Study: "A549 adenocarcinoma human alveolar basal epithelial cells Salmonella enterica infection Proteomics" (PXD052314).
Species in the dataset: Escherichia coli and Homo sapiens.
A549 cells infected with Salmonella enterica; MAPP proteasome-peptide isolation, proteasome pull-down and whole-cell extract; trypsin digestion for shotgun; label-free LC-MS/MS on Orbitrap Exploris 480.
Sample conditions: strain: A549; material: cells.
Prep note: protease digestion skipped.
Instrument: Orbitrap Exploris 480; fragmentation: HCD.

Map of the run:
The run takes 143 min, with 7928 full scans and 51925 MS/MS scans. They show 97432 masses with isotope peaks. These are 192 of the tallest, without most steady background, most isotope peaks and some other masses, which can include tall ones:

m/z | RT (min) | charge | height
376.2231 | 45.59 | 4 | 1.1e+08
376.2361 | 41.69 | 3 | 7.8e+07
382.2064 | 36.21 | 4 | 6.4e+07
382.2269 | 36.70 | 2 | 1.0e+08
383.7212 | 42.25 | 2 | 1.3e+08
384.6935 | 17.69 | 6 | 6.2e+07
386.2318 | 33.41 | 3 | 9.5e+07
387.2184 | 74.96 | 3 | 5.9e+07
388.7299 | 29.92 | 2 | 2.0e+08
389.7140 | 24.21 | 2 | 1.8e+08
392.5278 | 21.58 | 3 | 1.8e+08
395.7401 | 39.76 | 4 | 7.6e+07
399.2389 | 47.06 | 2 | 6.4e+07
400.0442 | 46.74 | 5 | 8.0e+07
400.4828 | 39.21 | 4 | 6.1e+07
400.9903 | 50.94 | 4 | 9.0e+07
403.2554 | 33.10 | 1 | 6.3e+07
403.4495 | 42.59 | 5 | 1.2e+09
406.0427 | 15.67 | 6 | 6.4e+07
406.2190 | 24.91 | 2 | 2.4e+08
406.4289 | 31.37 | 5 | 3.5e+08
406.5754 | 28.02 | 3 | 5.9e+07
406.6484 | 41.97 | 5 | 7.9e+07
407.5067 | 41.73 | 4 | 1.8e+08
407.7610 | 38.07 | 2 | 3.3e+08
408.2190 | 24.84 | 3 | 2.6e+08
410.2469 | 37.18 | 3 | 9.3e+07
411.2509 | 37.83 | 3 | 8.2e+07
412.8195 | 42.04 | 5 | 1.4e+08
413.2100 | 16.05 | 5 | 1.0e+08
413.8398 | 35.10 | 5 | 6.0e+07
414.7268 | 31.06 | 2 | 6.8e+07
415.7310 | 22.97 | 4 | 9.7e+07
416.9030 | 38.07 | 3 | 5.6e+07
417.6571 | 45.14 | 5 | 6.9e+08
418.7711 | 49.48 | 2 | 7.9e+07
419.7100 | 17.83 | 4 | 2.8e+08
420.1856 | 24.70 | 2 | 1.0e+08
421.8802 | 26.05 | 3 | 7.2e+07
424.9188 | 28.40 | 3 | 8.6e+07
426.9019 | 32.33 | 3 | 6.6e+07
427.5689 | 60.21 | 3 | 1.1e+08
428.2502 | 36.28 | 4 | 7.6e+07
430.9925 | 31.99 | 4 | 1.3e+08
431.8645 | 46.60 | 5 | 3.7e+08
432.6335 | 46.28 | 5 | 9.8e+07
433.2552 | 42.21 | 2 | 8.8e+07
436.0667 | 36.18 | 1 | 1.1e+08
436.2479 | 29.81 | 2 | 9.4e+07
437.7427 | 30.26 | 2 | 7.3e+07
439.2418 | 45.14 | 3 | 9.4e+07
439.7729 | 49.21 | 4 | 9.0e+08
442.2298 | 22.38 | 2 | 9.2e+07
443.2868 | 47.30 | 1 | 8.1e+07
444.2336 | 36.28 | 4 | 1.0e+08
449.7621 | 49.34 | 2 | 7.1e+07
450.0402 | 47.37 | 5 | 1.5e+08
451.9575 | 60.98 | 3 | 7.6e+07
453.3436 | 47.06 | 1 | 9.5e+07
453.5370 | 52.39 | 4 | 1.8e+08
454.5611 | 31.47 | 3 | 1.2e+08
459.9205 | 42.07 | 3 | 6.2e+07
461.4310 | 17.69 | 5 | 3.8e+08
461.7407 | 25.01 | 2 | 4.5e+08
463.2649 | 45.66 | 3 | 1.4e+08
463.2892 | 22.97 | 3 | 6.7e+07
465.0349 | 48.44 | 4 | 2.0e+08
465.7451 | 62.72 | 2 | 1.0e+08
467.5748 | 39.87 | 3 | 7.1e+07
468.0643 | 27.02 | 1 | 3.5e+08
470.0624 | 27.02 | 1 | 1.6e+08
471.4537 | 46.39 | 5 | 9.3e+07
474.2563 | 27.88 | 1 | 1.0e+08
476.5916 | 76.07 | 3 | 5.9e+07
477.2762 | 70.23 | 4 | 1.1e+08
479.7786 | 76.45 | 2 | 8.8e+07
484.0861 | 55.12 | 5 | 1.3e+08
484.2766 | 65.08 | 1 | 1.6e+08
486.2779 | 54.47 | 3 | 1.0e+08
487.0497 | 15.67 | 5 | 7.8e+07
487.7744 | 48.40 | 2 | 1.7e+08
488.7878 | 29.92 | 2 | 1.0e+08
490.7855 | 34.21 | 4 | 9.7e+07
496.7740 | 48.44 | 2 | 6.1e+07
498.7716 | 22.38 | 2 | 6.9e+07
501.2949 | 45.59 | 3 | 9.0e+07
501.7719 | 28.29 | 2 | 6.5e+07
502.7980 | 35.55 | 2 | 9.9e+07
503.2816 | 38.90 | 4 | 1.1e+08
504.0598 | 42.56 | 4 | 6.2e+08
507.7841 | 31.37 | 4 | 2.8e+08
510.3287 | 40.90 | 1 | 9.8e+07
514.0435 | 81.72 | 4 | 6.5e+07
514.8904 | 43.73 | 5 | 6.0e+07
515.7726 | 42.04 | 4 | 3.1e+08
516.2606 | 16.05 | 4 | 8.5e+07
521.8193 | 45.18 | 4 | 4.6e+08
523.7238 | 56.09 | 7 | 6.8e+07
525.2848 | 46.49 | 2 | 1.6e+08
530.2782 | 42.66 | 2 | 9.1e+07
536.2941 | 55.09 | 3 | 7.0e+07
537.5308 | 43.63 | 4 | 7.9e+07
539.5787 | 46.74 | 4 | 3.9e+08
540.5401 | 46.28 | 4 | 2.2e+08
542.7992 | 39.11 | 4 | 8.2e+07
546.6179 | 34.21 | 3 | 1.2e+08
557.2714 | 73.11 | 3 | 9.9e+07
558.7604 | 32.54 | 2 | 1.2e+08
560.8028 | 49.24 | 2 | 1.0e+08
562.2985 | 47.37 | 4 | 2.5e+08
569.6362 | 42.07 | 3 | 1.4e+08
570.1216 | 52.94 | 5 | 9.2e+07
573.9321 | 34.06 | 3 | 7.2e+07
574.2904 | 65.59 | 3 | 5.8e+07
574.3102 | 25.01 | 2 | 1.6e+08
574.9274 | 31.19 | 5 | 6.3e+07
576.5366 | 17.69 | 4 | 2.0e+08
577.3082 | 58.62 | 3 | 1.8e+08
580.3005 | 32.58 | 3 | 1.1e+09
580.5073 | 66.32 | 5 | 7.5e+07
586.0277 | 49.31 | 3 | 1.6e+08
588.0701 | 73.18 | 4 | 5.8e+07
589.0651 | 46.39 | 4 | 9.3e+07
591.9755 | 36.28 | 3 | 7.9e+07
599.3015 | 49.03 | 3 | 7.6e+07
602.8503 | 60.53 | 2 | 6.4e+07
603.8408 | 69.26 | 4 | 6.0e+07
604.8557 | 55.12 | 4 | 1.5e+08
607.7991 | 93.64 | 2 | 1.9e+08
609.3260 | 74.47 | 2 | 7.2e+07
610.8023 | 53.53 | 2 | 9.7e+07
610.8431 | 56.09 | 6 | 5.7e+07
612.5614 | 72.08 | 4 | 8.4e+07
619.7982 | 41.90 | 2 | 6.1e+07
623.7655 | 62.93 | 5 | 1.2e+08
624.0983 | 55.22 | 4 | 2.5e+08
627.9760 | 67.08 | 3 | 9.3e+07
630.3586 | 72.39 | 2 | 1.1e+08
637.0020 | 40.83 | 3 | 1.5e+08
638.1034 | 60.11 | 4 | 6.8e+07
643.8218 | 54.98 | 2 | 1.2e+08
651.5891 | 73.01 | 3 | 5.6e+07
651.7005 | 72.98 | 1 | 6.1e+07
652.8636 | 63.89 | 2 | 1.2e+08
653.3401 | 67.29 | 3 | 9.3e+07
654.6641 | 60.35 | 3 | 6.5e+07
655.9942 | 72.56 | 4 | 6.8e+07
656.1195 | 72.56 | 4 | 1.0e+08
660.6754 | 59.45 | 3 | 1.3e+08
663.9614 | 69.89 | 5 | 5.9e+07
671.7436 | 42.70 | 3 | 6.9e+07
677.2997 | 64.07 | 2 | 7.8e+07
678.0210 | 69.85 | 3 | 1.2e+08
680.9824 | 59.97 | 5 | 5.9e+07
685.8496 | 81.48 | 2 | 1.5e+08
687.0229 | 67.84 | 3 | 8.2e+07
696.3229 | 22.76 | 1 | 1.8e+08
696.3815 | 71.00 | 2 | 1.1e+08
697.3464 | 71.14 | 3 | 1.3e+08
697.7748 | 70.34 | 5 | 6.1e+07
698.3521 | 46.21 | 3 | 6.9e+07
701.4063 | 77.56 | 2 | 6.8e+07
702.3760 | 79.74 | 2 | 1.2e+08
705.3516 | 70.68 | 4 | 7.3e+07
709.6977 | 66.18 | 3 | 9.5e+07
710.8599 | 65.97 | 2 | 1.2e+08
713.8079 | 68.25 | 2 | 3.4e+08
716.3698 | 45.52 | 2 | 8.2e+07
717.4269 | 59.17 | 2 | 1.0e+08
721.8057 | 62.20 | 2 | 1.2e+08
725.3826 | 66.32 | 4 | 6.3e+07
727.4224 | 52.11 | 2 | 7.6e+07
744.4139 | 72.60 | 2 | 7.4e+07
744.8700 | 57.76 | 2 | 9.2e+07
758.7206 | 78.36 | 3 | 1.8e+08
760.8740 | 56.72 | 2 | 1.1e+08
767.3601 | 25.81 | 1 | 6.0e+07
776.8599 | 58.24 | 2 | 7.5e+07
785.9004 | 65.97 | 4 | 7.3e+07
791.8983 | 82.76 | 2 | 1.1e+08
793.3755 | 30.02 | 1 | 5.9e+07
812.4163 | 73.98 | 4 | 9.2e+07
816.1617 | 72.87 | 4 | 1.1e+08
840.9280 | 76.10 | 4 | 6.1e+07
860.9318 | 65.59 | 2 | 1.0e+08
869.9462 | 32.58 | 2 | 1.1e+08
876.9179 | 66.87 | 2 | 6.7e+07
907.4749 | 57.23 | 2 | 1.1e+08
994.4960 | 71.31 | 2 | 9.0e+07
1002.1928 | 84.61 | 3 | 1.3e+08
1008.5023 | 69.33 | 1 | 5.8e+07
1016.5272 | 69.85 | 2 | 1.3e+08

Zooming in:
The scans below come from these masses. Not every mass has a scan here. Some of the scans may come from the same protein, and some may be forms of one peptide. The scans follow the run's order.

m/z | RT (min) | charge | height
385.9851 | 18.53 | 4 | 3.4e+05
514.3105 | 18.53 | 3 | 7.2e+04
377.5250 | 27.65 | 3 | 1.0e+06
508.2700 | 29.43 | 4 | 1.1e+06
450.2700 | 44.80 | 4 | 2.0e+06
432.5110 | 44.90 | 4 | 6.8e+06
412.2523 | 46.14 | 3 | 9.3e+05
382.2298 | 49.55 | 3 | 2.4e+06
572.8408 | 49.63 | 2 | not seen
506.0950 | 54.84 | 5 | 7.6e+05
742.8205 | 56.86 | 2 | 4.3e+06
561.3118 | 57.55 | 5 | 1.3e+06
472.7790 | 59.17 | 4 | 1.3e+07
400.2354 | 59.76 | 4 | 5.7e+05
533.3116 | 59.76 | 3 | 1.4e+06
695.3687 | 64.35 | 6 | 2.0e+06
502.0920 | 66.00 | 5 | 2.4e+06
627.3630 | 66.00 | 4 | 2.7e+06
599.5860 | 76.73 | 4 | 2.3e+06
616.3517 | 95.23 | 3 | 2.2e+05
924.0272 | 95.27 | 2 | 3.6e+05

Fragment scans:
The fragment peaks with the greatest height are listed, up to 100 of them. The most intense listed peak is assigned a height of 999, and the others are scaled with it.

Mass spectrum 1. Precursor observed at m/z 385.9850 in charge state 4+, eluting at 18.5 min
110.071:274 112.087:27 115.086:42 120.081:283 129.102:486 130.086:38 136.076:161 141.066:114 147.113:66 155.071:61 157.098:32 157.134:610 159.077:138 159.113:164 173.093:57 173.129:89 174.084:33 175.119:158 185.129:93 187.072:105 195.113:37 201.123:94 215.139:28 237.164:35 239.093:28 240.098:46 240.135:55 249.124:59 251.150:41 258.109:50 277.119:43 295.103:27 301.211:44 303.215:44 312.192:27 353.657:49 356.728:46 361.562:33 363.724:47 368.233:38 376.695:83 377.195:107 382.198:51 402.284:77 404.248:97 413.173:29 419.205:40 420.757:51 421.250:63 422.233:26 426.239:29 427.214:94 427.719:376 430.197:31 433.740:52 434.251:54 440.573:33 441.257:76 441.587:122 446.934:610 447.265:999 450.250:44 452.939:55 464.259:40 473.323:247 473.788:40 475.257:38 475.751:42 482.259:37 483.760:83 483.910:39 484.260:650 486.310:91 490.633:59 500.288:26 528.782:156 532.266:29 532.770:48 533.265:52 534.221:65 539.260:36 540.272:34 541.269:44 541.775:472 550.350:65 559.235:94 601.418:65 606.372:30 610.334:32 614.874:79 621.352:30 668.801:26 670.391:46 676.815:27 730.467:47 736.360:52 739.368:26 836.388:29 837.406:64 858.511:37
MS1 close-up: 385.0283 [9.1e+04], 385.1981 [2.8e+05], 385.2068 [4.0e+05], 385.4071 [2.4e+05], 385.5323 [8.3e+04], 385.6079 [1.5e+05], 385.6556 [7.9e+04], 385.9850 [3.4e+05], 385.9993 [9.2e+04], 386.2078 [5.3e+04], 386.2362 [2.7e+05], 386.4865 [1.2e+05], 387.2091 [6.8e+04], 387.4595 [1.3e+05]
Putative peptide: AIQEKIQEKAVKR, probability 0.99
Ion assignments: a2 at 157.134, y4 at 473.323, y1 at 175.119, b2 at 185.129, y8(2+) at 486.310, y10(2+) at 614.874, y3 at 402.284, y5 at 601.418, y9(2+) at 550.350, y7-17(2+) at 421.250, y12(3+) at 490.633, y11(3+) at 452.939, y7-18(2+) at 420.757, y6 at 730.467, y6-18(2+) at 356.728, y11-17(2+) at 670.391, y2 at 303.215, y5(2+) at 301.211, y7 at 858.511, y4(2+) at 237.164, imm R-17 at 112.087

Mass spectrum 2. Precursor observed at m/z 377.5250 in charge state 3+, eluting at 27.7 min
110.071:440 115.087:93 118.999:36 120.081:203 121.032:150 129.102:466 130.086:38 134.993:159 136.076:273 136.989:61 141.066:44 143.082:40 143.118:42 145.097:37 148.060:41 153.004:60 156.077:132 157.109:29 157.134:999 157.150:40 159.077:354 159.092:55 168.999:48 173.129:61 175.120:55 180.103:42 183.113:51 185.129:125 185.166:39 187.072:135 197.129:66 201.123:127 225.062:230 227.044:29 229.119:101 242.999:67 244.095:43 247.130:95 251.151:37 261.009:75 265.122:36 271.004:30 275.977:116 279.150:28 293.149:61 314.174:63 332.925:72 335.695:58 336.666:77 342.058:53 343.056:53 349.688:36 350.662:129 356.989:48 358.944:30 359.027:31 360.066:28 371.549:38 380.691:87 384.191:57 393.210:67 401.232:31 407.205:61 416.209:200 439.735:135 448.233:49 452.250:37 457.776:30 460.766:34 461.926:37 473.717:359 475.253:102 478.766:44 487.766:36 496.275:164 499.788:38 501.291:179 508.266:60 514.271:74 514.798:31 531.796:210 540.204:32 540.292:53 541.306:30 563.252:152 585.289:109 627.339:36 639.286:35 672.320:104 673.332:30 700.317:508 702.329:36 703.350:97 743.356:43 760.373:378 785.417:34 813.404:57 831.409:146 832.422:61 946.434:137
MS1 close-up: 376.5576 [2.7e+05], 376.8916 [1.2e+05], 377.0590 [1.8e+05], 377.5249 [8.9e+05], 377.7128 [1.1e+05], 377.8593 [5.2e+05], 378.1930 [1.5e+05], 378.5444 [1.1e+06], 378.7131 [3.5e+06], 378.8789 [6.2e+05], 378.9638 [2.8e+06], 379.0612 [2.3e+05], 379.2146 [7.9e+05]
Putative peptide: AIDAGYRHID, probability 0.99
Ion assignments: a2 at 157.134, imm H at 110.071, y6 at 760.373, y8(2+) at 473.717, imm Y at 136.076, y7(2+) at 416.209, y7 at 831.409, y8 at 946.434, b2 at 185.129, y2-18 at 229.119, y5 at 703.350, y2 at 247.130, y6(2+) at 380.691, y7-18(2+) at 407.205, y3 at 384.191, y7-18 at 813.404, y4 at 540.292, internal AGYR at 448.233, y6-17 at 743.356, internal DAG at 244.095

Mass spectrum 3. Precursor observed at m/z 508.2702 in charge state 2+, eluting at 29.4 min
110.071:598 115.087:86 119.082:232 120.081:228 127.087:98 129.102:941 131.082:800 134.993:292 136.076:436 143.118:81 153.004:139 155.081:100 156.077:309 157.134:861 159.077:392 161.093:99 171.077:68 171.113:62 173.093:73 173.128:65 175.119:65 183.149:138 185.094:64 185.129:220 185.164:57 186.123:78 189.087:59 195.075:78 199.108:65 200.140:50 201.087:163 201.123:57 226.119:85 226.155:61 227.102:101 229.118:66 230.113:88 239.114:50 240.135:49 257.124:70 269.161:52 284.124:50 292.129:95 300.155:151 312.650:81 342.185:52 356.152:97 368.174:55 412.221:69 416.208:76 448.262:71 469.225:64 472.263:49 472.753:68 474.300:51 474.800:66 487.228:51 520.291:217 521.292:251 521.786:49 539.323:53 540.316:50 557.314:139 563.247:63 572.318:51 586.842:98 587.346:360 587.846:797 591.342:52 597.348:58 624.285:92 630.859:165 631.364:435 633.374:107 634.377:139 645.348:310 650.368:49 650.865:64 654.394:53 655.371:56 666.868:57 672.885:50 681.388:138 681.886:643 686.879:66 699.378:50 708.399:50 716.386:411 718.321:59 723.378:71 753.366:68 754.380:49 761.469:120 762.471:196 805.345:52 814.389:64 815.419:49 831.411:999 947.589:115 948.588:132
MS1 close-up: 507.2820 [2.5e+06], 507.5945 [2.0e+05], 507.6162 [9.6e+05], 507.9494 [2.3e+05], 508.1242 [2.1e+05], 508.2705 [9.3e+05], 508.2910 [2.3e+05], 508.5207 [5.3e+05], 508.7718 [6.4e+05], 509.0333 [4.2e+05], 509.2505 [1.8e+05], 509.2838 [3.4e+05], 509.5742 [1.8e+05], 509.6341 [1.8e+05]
Against scan 2, the neutral mass is about 115.03 Da lighter. Recurring here: that scan's b2. Shifted by that mass, divided by the ion's charge: that scan's y3 to 269.161 (y2 here), y6 to 645.348 (y5 here), y7 to 716.386 (y6 here), y8 to 831.411 (y7 here), y8(2+) to 416.208 (y7(2+) here).
Putative peptide: AIDAGYRHI, probability 0.85; or none of these, probability 0.15
Ion assignments: y7 at 831.411, a2 at 157.134, imm H at 110.071, imm Y at 136.076, y6 at 716.386, y5 at 645.348, b2 at 185.129, b3 at 300.155, internal AGY at 292.129, y7(2+) at 416.208, y8(2+) at 472.753, y7-17 at 814.389, y2 at 269.161

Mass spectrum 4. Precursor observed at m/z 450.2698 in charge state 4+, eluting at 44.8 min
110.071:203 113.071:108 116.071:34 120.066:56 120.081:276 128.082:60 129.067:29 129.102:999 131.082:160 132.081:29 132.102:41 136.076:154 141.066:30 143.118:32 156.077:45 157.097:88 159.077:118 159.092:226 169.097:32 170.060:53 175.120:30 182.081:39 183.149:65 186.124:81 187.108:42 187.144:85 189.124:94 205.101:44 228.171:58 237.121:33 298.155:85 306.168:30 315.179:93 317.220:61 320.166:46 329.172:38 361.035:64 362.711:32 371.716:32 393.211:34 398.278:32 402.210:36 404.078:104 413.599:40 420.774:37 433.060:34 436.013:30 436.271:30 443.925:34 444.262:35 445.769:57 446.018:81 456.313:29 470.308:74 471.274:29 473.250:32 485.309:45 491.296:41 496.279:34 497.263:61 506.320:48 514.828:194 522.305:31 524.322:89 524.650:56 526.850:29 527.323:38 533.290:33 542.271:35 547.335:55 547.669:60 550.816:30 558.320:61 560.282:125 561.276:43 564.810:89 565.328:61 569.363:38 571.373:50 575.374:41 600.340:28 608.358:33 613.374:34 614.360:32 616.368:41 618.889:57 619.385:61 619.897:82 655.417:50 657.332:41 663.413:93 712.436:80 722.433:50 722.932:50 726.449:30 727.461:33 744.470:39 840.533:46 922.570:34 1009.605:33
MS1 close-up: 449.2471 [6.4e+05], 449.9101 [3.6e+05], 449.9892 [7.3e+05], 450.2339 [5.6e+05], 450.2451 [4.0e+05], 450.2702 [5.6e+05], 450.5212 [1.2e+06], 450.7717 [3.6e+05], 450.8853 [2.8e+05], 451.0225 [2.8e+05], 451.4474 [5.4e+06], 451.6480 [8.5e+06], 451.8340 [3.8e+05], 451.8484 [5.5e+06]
Putative peptide: GTWKSPLGKVKEAVKVA, probability 0.99
Ion assignments: imm W at 159.092, y10(2+) at 514.828, a2 at 131.082, b5 at 560.282, b2 at 159.077, y2 at 189.124, y13(2+) at 663.413, y12(2+) at 619.897, prec-17(4+) at 446.018, y3 at 317.220, y15(3+) M+1 at 547.669, prec-18(4+) at 445.769, y15(3+) at 547.335, y11(2+) at 571.373, y10-17(2+) at 506.320, b6-18(2+) at 320.166, y14(3+) at 485.309, y6 at 616.368, b6 at 657.332, y12(3+) at 413.599, y7 at 744.470, b6(2+) at 329.172, b5-18 at 542.271, y14(2+) at 727.461, b4 at 473.250, y4-18 at 398.278, y7-18 at 726.449, b2-18 at 141.066, y16(4+) at 436.013

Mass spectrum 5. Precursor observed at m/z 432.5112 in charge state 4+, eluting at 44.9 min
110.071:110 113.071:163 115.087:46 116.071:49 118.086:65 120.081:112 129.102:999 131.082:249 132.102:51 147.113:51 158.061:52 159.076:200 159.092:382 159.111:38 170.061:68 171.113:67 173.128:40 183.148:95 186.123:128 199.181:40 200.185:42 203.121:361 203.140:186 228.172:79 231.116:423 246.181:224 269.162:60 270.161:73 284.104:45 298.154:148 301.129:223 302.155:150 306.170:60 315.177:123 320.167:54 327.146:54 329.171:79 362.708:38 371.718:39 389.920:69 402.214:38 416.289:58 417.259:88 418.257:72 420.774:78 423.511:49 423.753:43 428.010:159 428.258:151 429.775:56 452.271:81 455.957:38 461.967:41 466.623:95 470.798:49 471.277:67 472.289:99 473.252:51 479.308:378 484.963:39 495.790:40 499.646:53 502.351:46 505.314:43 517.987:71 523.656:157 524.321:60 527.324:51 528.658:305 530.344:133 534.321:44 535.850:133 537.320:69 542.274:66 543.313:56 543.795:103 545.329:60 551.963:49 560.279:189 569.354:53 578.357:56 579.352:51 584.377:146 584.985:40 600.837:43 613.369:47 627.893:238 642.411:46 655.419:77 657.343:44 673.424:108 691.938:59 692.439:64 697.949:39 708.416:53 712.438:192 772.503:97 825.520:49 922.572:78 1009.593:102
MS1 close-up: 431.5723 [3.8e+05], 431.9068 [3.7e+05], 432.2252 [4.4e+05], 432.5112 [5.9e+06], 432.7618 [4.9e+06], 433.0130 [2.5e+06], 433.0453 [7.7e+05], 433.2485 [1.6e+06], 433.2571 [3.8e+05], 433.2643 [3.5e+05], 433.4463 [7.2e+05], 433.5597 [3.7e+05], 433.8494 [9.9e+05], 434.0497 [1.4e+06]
Relative to scan 4, this peptide measures about 71.03 Da lighter. Shared peaks include scan 4's b2, b4, b5 and b6(2+). Moved by the same mass, divided by the ion's charge: scan 4's y2 to 118.086 (y1 here), y3 to 246.181 (y2 here), y6 to 545.329 (y5 here), y7 to 673.424 (y6 here), y10(2+) to 479.308 (y9(2+) here).
Putative peptide: GTWKSPLGKVKEAVKV, probability 0.99
Ion assignments: imm W at 159.092, y9(2+) at 479.308, a2 at 131.082, y12(2+) at 627.893, y2 at 246.181, b2 at 159.076, b5 at 560.279, prec-18(4+) at 428.010, y14(3+) at 523.656, prec-17(4+) at 428.258, y11(2+) at 584.377, y10(2+) at 535.850, y6 at 673.424, y2-18 at 228.172, b6(2+) at 329.171, y6-18 at 655.419, y15(4+) at 418.257, b15(3+) at 537.320, y11(3+) at 389.920, b5-18 at 542.274, y1 at 118.086, y13(2+) M+1 at 692.439, y5 at 545.329, y13(2+) at 691.938, y4 at 416.289, b6-18(2+) at 320.167, b3-18 at 327.146, y5-18 at 527.324, b4 at 473.252, y9-17(2+) at 470.798, y3(2+) at 173.128, internal WKS at 402.214
Probably mixed in: RIFILGPSHHVPLSR, charge 4, m/z 433.01; its peaks: b3 at 417.259, y4 at 472.289, b4 at 530.344, y6 at 708.416

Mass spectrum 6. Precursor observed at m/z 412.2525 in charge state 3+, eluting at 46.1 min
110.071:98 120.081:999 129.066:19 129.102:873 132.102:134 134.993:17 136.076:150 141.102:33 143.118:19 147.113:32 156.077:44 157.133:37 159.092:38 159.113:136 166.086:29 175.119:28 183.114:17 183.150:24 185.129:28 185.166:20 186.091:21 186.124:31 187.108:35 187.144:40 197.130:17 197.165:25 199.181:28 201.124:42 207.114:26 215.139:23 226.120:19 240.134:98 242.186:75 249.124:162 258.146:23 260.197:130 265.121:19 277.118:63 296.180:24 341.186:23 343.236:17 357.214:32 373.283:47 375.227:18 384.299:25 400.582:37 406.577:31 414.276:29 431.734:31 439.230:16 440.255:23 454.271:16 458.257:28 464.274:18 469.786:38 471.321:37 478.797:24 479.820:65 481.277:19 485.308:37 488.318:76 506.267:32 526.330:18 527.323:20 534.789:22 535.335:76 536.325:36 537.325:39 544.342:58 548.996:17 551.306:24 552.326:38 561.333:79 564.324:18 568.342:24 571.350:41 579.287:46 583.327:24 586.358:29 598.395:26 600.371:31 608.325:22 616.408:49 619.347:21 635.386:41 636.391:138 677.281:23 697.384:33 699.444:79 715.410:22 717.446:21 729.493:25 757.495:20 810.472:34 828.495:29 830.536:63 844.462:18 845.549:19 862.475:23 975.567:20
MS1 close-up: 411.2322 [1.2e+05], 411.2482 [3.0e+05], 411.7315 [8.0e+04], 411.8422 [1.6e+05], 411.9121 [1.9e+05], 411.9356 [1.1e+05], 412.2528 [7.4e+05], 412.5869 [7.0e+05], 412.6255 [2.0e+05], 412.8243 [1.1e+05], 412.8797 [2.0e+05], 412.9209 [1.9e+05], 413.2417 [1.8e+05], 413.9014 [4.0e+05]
Putative peptide: FEKTLKDLKL, probability 0.99
Ion assignments: imm F at 120.081, a2 at 249.124, y1 at 132.102, y2 at 260.197, y9-18(2+) at 535.335, y2-18 at 242.186, y8(2+) at 479.820, y7 at 830.536, b2 at 277.118, y9(2+) at 544.342, y5 at 616.408, y3 at 373.283, y3(2+) at 187.144, b9(2+) at 552.326, internal KDLK at 485.308, b4 at 506.267, internal LKD at 357.214, b7(2+) at 431.734, prec-17(3+) at 406.577, y5-18 at 598.395, y6 at 729.493, b7 at 862.475, b5 at 619.347, b8 at 975.567, b7-18 at 844.462, internal KTL at 343.236

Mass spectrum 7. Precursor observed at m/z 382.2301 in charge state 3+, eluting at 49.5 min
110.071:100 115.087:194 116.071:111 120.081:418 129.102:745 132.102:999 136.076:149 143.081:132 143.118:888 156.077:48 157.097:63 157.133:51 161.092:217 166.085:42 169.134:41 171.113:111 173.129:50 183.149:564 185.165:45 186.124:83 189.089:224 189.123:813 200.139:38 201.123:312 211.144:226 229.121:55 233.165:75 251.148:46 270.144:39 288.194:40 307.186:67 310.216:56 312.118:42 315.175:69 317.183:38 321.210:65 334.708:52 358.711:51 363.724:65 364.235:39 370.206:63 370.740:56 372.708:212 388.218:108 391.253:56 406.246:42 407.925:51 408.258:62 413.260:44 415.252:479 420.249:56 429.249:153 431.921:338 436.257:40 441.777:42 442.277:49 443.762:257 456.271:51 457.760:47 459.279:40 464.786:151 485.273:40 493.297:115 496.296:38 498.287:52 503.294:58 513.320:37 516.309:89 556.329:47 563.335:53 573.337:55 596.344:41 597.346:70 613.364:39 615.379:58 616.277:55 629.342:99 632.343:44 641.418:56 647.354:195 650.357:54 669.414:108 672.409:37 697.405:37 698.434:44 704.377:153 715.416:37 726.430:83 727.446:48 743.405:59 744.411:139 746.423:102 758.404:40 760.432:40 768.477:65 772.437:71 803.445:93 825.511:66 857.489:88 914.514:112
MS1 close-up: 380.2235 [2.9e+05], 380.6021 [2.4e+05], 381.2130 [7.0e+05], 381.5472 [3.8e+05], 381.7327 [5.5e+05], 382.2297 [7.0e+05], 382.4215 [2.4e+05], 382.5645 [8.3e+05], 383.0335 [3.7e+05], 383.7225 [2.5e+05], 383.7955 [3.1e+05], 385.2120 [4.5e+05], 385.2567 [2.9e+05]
Putative peptide: STKAKMPIVGL, probability 0.99
Ion assignments: y1 at 132.102, y2 at 189.123, b2 at 189.089, a2 at 161.092, b7(2+) at 372.708, b6 at 647.354, b8(2+) at 429.249, b7 at 744.411, y2-18 at 171.113, b4 at 388.218, b6-18 at 629.342, b5 at 516.309, b8 at 857.489, b6-18(2+) at 315.175, b4-18 at 370.206, b8-18(2+) at 420.249, b10-18(2+) at 498.287, y8-17(2+) at 406.246, y3 at 288.194, b3 at 317.183

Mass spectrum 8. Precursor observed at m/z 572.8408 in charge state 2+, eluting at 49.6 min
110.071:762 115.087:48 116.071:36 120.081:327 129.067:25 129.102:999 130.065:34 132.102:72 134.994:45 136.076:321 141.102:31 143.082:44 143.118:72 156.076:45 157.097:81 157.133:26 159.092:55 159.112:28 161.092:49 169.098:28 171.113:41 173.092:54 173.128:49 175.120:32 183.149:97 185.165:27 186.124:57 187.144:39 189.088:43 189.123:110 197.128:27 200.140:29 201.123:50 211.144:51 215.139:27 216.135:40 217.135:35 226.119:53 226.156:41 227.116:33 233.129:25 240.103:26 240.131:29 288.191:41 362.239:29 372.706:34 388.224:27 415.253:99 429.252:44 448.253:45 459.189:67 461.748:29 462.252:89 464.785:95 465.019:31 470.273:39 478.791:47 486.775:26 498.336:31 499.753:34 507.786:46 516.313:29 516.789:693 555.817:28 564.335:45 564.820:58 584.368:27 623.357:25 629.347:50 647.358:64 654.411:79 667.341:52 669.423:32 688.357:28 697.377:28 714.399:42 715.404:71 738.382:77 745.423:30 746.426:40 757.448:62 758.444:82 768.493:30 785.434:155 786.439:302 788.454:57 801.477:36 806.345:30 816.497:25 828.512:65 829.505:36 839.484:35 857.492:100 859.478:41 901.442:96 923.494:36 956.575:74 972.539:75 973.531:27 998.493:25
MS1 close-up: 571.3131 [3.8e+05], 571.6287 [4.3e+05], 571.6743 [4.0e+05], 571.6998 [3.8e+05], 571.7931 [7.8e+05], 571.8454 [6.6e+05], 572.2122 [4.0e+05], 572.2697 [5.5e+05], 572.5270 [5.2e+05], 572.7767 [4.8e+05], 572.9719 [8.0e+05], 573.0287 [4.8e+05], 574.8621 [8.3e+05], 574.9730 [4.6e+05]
Same neutral mass as scan 7, in a different charge state and at about the same time. Recurring here: scan 7's b5, b6, b7(2+), b8, b8(2+), y1, y2 and y3.
Putative peptide: STKAKMPIVGL, probability 0.90
Ion assignments: y2 at 189.123, b8 at 857.492, b9 at 956.575, y1 at 132.102, y8 at 828.512, b6 at 647.358, b6-18 at 629.347, a2 at 161.092, b9(2+) at 478.791, prec-17(2+) at 564.335, b8(2+) at 429.252, b2 at 189.088, y2-18 at 171.113, y3 at 288.191, b9-17(2+) at 470.273, a8 at 829.505, b8-18 at 839.484, b7(2+) at 372.706, y5 at 498.336, b5 at 516.313, b4 at 388.224

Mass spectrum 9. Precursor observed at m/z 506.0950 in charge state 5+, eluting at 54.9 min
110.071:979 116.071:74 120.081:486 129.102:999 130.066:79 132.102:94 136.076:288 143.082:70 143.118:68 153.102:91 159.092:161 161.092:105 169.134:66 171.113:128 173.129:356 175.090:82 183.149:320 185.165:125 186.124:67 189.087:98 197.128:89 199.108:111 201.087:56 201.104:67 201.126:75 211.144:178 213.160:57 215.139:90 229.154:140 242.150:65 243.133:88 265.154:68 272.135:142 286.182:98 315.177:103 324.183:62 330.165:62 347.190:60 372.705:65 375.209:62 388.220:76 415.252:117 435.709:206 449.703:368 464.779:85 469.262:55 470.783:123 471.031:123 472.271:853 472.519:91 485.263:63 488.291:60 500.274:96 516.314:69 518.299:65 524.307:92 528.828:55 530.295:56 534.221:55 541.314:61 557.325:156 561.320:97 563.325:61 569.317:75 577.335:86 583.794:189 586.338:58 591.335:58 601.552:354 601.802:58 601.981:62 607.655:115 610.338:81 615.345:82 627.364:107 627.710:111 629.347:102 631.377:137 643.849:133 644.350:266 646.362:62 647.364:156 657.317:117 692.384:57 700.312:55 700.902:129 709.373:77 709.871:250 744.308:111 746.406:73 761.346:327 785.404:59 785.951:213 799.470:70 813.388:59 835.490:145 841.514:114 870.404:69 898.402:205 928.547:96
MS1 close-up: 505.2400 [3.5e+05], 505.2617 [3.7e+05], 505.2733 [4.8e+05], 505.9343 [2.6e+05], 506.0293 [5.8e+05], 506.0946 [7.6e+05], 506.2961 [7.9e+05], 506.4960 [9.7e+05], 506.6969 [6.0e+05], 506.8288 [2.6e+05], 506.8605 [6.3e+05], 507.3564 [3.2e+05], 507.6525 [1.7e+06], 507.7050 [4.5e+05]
Against scan 7, this peptide measures about 1381.77 Da heavier. Shared peaks include scan 7's b2, b4, b5, b6 and b7(2+).
Putative peptide: STKAKMPIVGLGTWKSPLGKVKEA, probability 0.99
Ion assignments: y15(2+) at 785.951, b3(2+) at 159.092, y16(3+) at 557.325, b6 at 647.364, y16(2+) at 835.490, y6 at 631.377, y13(2+) at 700.902, y8 at 841.514, y18(3+) at 627.364, a2 at 161.092, b6-18(2+) at 315.177, b6-18 at 629.347, b2 at 189.087, y9 at 928.547, y15(3+) at 524.307, y9(2+) at 464.779, b4 at 388.220, b5 at 516.314, b7(2+) at 372.705, b6(2+) at 324.183, y3-17 at 330.165, y3 at 347.190, y13-17(2+) at 692.384, y2-18 at 201.087, y10(2+) at 528.828

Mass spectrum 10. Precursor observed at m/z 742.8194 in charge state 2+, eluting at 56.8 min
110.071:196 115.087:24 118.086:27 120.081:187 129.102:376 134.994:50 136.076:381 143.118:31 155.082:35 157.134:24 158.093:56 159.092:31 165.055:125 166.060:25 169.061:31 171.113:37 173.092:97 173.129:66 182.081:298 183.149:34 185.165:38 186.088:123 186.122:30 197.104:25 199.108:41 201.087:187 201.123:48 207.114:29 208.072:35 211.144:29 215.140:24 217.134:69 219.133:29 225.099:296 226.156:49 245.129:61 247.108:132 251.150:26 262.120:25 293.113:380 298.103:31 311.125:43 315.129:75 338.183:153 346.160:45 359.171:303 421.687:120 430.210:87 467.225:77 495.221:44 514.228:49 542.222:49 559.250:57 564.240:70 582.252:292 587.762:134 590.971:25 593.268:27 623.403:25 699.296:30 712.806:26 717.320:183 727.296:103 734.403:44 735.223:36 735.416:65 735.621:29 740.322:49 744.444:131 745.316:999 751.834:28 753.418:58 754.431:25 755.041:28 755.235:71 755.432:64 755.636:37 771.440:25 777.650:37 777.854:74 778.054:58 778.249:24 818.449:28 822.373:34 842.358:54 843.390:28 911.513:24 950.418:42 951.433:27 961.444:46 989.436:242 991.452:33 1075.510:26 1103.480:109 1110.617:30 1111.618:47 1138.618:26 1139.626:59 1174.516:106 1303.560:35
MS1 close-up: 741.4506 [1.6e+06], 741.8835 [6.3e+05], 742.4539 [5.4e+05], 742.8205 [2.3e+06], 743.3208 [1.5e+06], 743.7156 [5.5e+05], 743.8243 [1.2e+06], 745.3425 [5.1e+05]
Putative peptide: SHLEDYPFNAEY, probability 0.99
Ion assignments: b6 at 745.316, imm Y at 136.076, y2-18 at 293.113, internal PFN at 359.171, y1 at 182.081, b2 at 225.099, b5 at 582.252, b8 at 989.436, imm H at 110.071, imm F at 120.081, internal AE at 201.087, a6 at 717.320, b3 at 338.183, b10(2+) at 587.762, internal NA at 186.088, b7(2+) at 421.687, b9 at 1103.480, b10 at 1174.516, internal AE-28 at 173.092, internal PFNA at 430.210, b4 at 467.225, internal NAE at 315.129, b5-18 at 564.240, internal PF-28 at 217.134, internal PF at 245.129, internal PFNAE at 559.250, internal NA-28 at 158.093, y6 at 740.322, a8 at 961.444, b8(2+) at 495.221, y2 at 311.125, b11 at 1303.560, internal HL at 251.150, a2 at 197.104, internal FN at 262.120

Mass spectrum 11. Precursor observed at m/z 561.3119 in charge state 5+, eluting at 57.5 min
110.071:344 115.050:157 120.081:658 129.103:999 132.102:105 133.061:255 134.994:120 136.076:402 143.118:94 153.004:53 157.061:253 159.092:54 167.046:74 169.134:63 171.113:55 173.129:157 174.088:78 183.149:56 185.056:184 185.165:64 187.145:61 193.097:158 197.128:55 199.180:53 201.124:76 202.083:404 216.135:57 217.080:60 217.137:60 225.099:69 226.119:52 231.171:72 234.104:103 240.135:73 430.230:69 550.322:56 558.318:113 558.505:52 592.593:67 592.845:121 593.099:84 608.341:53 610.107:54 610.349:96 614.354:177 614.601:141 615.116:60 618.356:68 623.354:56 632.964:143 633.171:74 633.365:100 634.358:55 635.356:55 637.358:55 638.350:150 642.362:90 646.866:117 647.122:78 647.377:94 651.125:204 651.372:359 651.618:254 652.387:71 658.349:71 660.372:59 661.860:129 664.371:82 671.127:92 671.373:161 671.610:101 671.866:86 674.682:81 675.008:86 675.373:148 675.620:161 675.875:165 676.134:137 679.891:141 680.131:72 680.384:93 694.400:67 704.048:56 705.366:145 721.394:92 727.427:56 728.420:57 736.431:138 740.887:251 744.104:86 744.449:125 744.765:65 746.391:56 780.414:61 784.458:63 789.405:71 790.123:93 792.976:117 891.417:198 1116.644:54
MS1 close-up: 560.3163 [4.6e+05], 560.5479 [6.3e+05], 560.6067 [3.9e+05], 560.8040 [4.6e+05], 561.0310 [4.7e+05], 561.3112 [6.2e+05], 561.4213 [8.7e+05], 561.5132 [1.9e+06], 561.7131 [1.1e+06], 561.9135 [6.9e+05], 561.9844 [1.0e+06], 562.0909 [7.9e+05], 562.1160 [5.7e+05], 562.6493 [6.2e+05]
Putative peptide: SNFSHFQIEKLLNKPGLKYKPVTN, probability 0.99
Ion assignments: imm F at 120.081, b2 at 202.083, imm Y at 136.076, imm H at 110.071, y1 at 133.061, b2-17 at 185.056, y11-17(2+) at 614.354, y12-17(2+) at 671.373, y1-18 at 115.050, y12(2+) at 679.891, y13(2+) at 736.431, y14(2+) at 792.976, y5 at 558.318, y2 at 234.104, y6 at 721.394, y19(3+) at 744.104, a2 at 174.088, y17(3+) at 652.387, y4 at 430.230, y14-17(2+) at 784.458, y2-17 at 217.080, y13-18(2+) at 727.427, y10 at 1116.644

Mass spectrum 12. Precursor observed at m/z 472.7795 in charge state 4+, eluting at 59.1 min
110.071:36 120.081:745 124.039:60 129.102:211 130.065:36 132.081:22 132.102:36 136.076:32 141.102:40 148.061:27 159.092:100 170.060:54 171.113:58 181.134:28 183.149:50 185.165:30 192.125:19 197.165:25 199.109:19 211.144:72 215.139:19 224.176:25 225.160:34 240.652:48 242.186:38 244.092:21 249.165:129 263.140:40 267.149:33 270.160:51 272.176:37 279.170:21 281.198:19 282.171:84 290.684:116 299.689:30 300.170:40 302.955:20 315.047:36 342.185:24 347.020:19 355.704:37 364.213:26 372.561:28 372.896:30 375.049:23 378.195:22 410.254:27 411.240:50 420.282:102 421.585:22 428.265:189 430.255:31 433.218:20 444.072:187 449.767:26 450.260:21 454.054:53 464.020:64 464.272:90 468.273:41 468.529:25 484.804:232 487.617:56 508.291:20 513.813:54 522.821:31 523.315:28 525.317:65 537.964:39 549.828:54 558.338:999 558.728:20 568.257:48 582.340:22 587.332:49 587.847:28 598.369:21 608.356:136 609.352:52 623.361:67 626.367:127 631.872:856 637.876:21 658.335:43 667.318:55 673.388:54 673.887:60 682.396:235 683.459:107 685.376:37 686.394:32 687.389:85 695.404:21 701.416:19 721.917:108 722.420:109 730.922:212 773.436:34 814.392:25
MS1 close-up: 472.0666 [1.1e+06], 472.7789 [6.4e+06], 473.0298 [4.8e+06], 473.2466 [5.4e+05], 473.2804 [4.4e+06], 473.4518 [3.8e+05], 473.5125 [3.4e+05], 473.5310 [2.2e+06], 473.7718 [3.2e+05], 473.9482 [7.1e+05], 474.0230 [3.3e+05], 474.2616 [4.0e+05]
Putative peptide: KLWPTFFERPLVRKA, probability 0.99
Ion assignments: y9(2+) at 558.338, y10(2+) at 631.872, imm F at 120.081, y11(2+) at 682.396, y8(2+) at 484.804, y12(2+) at 730.922, b3 at 428.265, b5-18 at 608.356, b5 at 626.367, y12-18(2+) M+1 at 722.420, y12-18(2+) at 721.917, y6 at 683.459, y7(2+) at 420.282, imm W at 159.092, internal PL at 211.144, y10-17(2+) at 623.361, b4 at 525.317, y11-17(2+) at 673.887, internal PT-28 at 171.113, y12(3+) at 487.617, y11-18(2+) at 673.388, y9-17(2+) at 549.828, b3-17 at 411.240, internal PL-28 at 183.149, y14(3+) at 587.332, prec-18(4+) at 468.273, internal LW at 300.170, b2 at 242.186, internal LW-28 at 272.176, b2-17 at 225.160, b6 at 773.436, y9(3+) M+1 at 372.896, y9(3+) at 372.561, b3-18 at 410.254, b2-18 at 224.176, y10(3+) at 421.585, a5 at 598.369, internal FER at 433.218, b4-17 at 508.291, internal PT at 199.109

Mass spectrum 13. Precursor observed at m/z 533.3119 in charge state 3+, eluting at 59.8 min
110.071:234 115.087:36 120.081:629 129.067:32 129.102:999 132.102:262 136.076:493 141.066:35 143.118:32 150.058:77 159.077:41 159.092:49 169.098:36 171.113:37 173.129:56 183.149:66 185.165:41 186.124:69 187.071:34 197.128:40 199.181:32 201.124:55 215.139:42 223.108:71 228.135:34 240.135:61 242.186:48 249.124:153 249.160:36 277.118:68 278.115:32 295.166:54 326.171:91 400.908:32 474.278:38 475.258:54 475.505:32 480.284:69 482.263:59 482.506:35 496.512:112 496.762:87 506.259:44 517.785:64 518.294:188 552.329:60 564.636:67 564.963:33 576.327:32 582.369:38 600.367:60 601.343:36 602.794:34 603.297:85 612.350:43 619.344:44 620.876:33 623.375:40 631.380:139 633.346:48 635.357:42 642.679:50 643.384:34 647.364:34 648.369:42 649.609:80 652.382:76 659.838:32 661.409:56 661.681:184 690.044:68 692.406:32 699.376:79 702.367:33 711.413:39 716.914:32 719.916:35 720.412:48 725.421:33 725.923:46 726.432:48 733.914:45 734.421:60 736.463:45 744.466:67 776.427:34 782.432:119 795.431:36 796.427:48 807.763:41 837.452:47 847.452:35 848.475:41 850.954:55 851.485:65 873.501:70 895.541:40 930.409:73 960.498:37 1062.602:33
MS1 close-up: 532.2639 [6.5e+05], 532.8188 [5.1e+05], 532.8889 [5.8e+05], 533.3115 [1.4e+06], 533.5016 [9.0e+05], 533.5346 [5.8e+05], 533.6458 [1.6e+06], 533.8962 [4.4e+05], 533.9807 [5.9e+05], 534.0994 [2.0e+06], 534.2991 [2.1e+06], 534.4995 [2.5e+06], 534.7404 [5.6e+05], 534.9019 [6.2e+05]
Relative to scan 6, the neutral mass is about 363.18 Da heavier. Recurring here: that scan's b2, b4, b5, b9(2+) and y1. Moved by the same mass, divided by the ion's charge: scan 6's y2 to 623.375 (y5 here), y3 to 736.463 (y6 here), y8(2+) to 661.409 (y11(2+) here), y9(2+) to 725.923 (y12(2+) here).
Putative peptide: FEKTLKDLKLSYL, probability 0.99
Ion assignments: imm F at 120.081, imm Y at 136.076, y1 at 132.102, a2 at 249.124, b11(2+) at 652.382, b2 at 277.118, y7 at 851.485, b12(2+) M+1 at 734.421, b9(2+) at 552.329, y11(2+) at 661.409, y2 at 295.166, y12(2+) at 725.923, b12(2+) at 733.914, y6 at 736.463, b5 at 619.344, b4 at 506.259, y5 at 623.375, b11-18(2+) at 643.384, y12-18(2+) at 716.914

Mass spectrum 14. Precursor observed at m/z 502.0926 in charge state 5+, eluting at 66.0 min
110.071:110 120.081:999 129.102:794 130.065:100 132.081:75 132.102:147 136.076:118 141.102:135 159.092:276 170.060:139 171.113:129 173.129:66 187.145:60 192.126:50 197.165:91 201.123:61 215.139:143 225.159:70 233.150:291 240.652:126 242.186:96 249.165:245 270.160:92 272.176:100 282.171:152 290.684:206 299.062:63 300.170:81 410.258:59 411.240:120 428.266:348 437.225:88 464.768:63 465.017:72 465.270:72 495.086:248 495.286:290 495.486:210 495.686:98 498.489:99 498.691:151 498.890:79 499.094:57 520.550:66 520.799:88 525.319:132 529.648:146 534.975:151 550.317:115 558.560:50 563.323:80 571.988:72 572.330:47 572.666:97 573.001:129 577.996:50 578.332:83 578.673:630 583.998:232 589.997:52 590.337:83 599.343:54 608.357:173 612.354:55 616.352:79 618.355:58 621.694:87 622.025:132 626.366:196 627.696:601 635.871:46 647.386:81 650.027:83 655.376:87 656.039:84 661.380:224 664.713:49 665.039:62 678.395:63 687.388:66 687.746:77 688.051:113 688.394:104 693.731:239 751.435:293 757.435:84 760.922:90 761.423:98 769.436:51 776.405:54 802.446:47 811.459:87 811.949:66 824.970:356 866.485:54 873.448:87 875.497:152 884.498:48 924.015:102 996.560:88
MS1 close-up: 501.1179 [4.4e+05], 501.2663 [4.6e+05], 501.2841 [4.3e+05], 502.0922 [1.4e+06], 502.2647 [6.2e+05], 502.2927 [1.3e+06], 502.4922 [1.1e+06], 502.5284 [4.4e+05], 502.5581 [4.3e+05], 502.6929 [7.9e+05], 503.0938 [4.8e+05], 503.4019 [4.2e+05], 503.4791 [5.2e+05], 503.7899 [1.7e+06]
Against scan 12, this peptide measures about 618.34 Da heavier. Recurring here: that scan's b2, b3, b4 and b5. Shifted by that mass, divided by the ion's charge: scan 12's y9(3+) to 578.673 (y14(3+) here), y10(3+) to 627.696 (y15(3+) here), y12(3+) to 693.731 (y17(3+) here).
Putative peptide: KLWPTFFERPLVRKAFEKTL, probability 0.90
Ion assignments: imm F at 120.081, y14(3+) at 578.673, y15(3+) at 627.696, b3 at 428.266, y2 at 233.150, imm W at 159.092, y17(3+) at 693.731, y16(3+) at 661.380, b5 at 626.366, b5-18 at 608.357, prec-17(5+) at 498.691, y1 at 132.102, y13(3+) at 529.648, y2-18 at 215.139, b4 at 525.319, b3-17 at 411.240, prec-18(5+) at 498.489, b2 at 242.186, prec-17(5+) M+1 at 498.890, b2-17 at 225.159, b3-18 at 410.258, prec-17(5+) M+2 at 499.094

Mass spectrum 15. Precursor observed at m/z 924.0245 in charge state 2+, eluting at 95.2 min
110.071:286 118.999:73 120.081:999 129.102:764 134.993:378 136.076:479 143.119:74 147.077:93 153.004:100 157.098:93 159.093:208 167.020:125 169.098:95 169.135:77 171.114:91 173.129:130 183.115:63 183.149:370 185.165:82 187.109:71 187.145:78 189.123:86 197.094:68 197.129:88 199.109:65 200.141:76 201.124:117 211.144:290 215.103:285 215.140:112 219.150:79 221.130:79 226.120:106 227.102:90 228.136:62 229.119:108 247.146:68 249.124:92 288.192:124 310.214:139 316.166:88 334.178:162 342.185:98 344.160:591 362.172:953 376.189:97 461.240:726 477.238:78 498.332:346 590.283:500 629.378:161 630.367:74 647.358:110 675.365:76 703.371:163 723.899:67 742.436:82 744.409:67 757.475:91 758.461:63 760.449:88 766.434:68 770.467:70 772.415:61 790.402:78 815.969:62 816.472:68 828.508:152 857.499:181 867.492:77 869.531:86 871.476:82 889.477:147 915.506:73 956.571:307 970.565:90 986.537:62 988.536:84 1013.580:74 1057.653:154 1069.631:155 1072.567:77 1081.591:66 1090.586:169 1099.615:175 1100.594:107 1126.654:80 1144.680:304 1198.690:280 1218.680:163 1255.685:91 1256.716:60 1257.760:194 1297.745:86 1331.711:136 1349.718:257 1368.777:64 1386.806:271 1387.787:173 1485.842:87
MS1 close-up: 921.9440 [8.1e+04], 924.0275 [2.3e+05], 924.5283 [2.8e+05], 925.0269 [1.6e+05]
Relative to scan 7, this peptide measures about 702.37 Da heavier. The peaks in common include scan 7's y2 and y3. Moved by the same mass, divided by the ion's charge: scan 7's b4 to 1090.586 (b10 here), b5 to 1218.680 (b11 here), b6 to 1349.718 (b12 here), b7(2+) to 723.899 (b13(2+) here).
Putative peptide: (+42.01)-ATFVELSTKAKMPIVGL, probability 0.99
Ion assignments: imm F at 120.081, b3 at 362.172, internal VG-28 at 129.102, b4 at 461.240, b3-18 at 344.160, b5 at 590.283, internal PI-28 at 183.149, y5 at 498.332, y11 at 1144.680, internal PI at 211.144, b2 at 215.103, y13 at 1386.806, b12 at 1349.718, y12 at 1257.760, b10 at 1090.586, b11 at 1218.680, b6 at 703.371, a3 at 334.178, y6 at 629.378, y10 at 1057.653, y8 at 828.508, internal PIV at 310.214, b12-18 at 1331.711, internal LS-28 at 173.129, y3 at 288.192, internal LS at 201.124, internal VE at 229.119, internal MPI at 342.185, internal FVE at 376.189, internal VG at 157.098, internal TF at 249.124, y2-18 at 171.114, y7 at 757.475, y2 at 189.123, y11-18 at 1126.654, internal FV-28 at 219.150, internal TF-28 at 221.130, b7 at 790.402, internal TFVE at 477.238, b10-18 at 1072.567, y16(2+) at 867.492, b12(2+) at 675.365, internal KA at 200.141, prec-17(2+) at 915.506, a2 at 187.109, b2-18 at 197.094, internal FV at 247.146, b13(2+) at 723.899, y13-18 at 1368.777, internal LS-18 at 183.115

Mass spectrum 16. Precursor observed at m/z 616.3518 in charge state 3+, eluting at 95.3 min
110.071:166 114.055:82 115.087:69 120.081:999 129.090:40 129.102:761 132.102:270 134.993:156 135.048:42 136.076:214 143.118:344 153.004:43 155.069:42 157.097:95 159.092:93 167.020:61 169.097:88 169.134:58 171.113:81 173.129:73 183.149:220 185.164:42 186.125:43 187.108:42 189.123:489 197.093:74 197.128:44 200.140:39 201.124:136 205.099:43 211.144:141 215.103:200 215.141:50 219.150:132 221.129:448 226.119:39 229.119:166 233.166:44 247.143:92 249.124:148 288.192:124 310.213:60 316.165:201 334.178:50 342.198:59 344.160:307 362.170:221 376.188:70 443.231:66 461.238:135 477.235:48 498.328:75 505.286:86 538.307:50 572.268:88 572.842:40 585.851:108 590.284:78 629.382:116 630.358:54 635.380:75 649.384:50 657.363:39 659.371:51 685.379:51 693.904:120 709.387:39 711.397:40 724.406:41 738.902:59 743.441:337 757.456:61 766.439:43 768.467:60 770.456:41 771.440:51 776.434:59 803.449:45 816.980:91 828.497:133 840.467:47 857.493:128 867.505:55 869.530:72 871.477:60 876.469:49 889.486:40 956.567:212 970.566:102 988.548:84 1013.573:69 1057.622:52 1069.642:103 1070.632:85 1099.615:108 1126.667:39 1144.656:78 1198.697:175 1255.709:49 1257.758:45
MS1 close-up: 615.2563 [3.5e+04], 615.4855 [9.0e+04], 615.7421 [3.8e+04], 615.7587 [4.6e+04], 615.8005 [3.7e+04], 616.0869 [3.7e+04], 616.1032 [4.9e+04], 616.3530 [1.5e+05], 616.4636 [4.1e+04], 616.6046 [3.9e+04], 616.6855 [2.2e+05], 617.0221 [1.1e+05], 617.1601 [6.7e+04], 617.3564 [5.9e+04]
Same neutral mass as scan 15, in a different charge state and at about the same time. Recurring here: that scan's b4, b5, y2, y3, y5, y8, y12 and y16(2+).
Putative peptide: (+42.01)-ATFVELSTKAKMPIVGL, probability 0.99
Ion assignments: imm F at 120.081, y2 at 189.123, y14(2+) at 743.441, b3-18 at 344.160, y1 at 132.102, b3 at 362.170, b2 at 215.103, b4 at 461.238, y8 at 828.497, y3 at 288.192, y13(2+) at 693.904, y12(2+) at 629.382, y15(2+) at 816.980, b5-18 at 572.268, b1 at 114.055, y2-18 at 171.113, b5 at 590.284, y5 at 498.328, b2-18 at 197.093, internal FVE at 376.188, b4-18 at 443.231, y7 at 757.456, internal PIV at 310.213, y16(2+) at 867.505, a3 at 334.178, internal TFVE at 477.235, y12 at 1257.758, a2 at 187.108, y11(2+) at 572.842, y11-18 at 1126.667

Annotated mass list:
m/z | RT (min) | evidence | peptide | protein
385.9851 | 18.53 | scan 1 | AIQEKIQEKAVKR | AKR1B10
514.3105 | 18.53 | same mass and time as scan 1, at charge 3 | AIQEKIQEKAVKR | AKR1B10
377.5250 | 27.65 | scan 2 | AIDAGYRHID | AKR1B10
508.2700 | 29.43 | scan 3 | AIDAGYRHI | AKR1B10
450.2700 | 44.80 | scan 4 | GTWKSPLGKVKEAVKVA | AKR1B10
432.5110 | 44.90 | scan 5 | GTWKSPLGKVKEAVKV | AKR1B10
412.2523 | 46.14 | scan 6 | FEKTLKDLKL | AKR1B10 (or a close relative)
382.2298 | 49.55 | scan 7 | STKAKMPIVGL | AKR1B10 (or a close relative)
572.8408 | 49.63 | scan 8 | STKAKMPIVGL | AKR1B10 (or a close relative)
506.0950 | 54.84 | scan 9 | STKAKMPIVGLGTWKSPLGKVKEA | AKR1B10
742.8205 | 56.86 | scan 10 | SHLEDYPFNAEY | AKR1B10
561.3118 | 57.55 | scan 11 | SNFSHFQIEKLLNKPGLKYKPVTN | AKR1B10
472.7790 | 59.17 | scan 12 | KLWPTFFERPLVRKA | AKR1B10
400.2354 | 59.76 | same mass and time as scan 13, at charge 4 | FEKTLKDLKLSYL | AKR1B10 (or a close relative)
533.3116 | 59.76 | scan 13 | FEKTLKDLKLSYL | AKR1B10 (or a close relative)
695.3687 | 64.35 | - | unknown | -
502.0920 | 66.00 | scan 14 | KLWPTFFERPLVRKAFEKTL | AKR1B10
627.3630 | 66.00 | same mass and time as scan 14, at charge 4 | KLWPTFFERPLVRKAFEKTL | AKR1B10
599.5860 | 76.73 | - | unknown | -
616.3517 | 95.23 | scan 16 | (+42.01)-ATFVELSTKAKMPIVGL | AKR1B10 (or a close relative)
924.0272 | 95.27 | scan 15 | (+42.01)-ATFVELSTKAKMPIVGL | AKR1B10 (or a close relative)

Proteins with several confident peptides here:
- Scans 1, 2, 3, 4, 5, 6, 7, 8, 9, 10, 11, 12, 13, 14, 15 and 16: 14 peptides of Aldo-keto reductase family 1 member B10 (AKR1B10, O60218). These scans cover residues 2-44, 58-70, 78-105, 160-183 and 305-316 of its 316 residues. 4 of the peptides could also come from a close relative.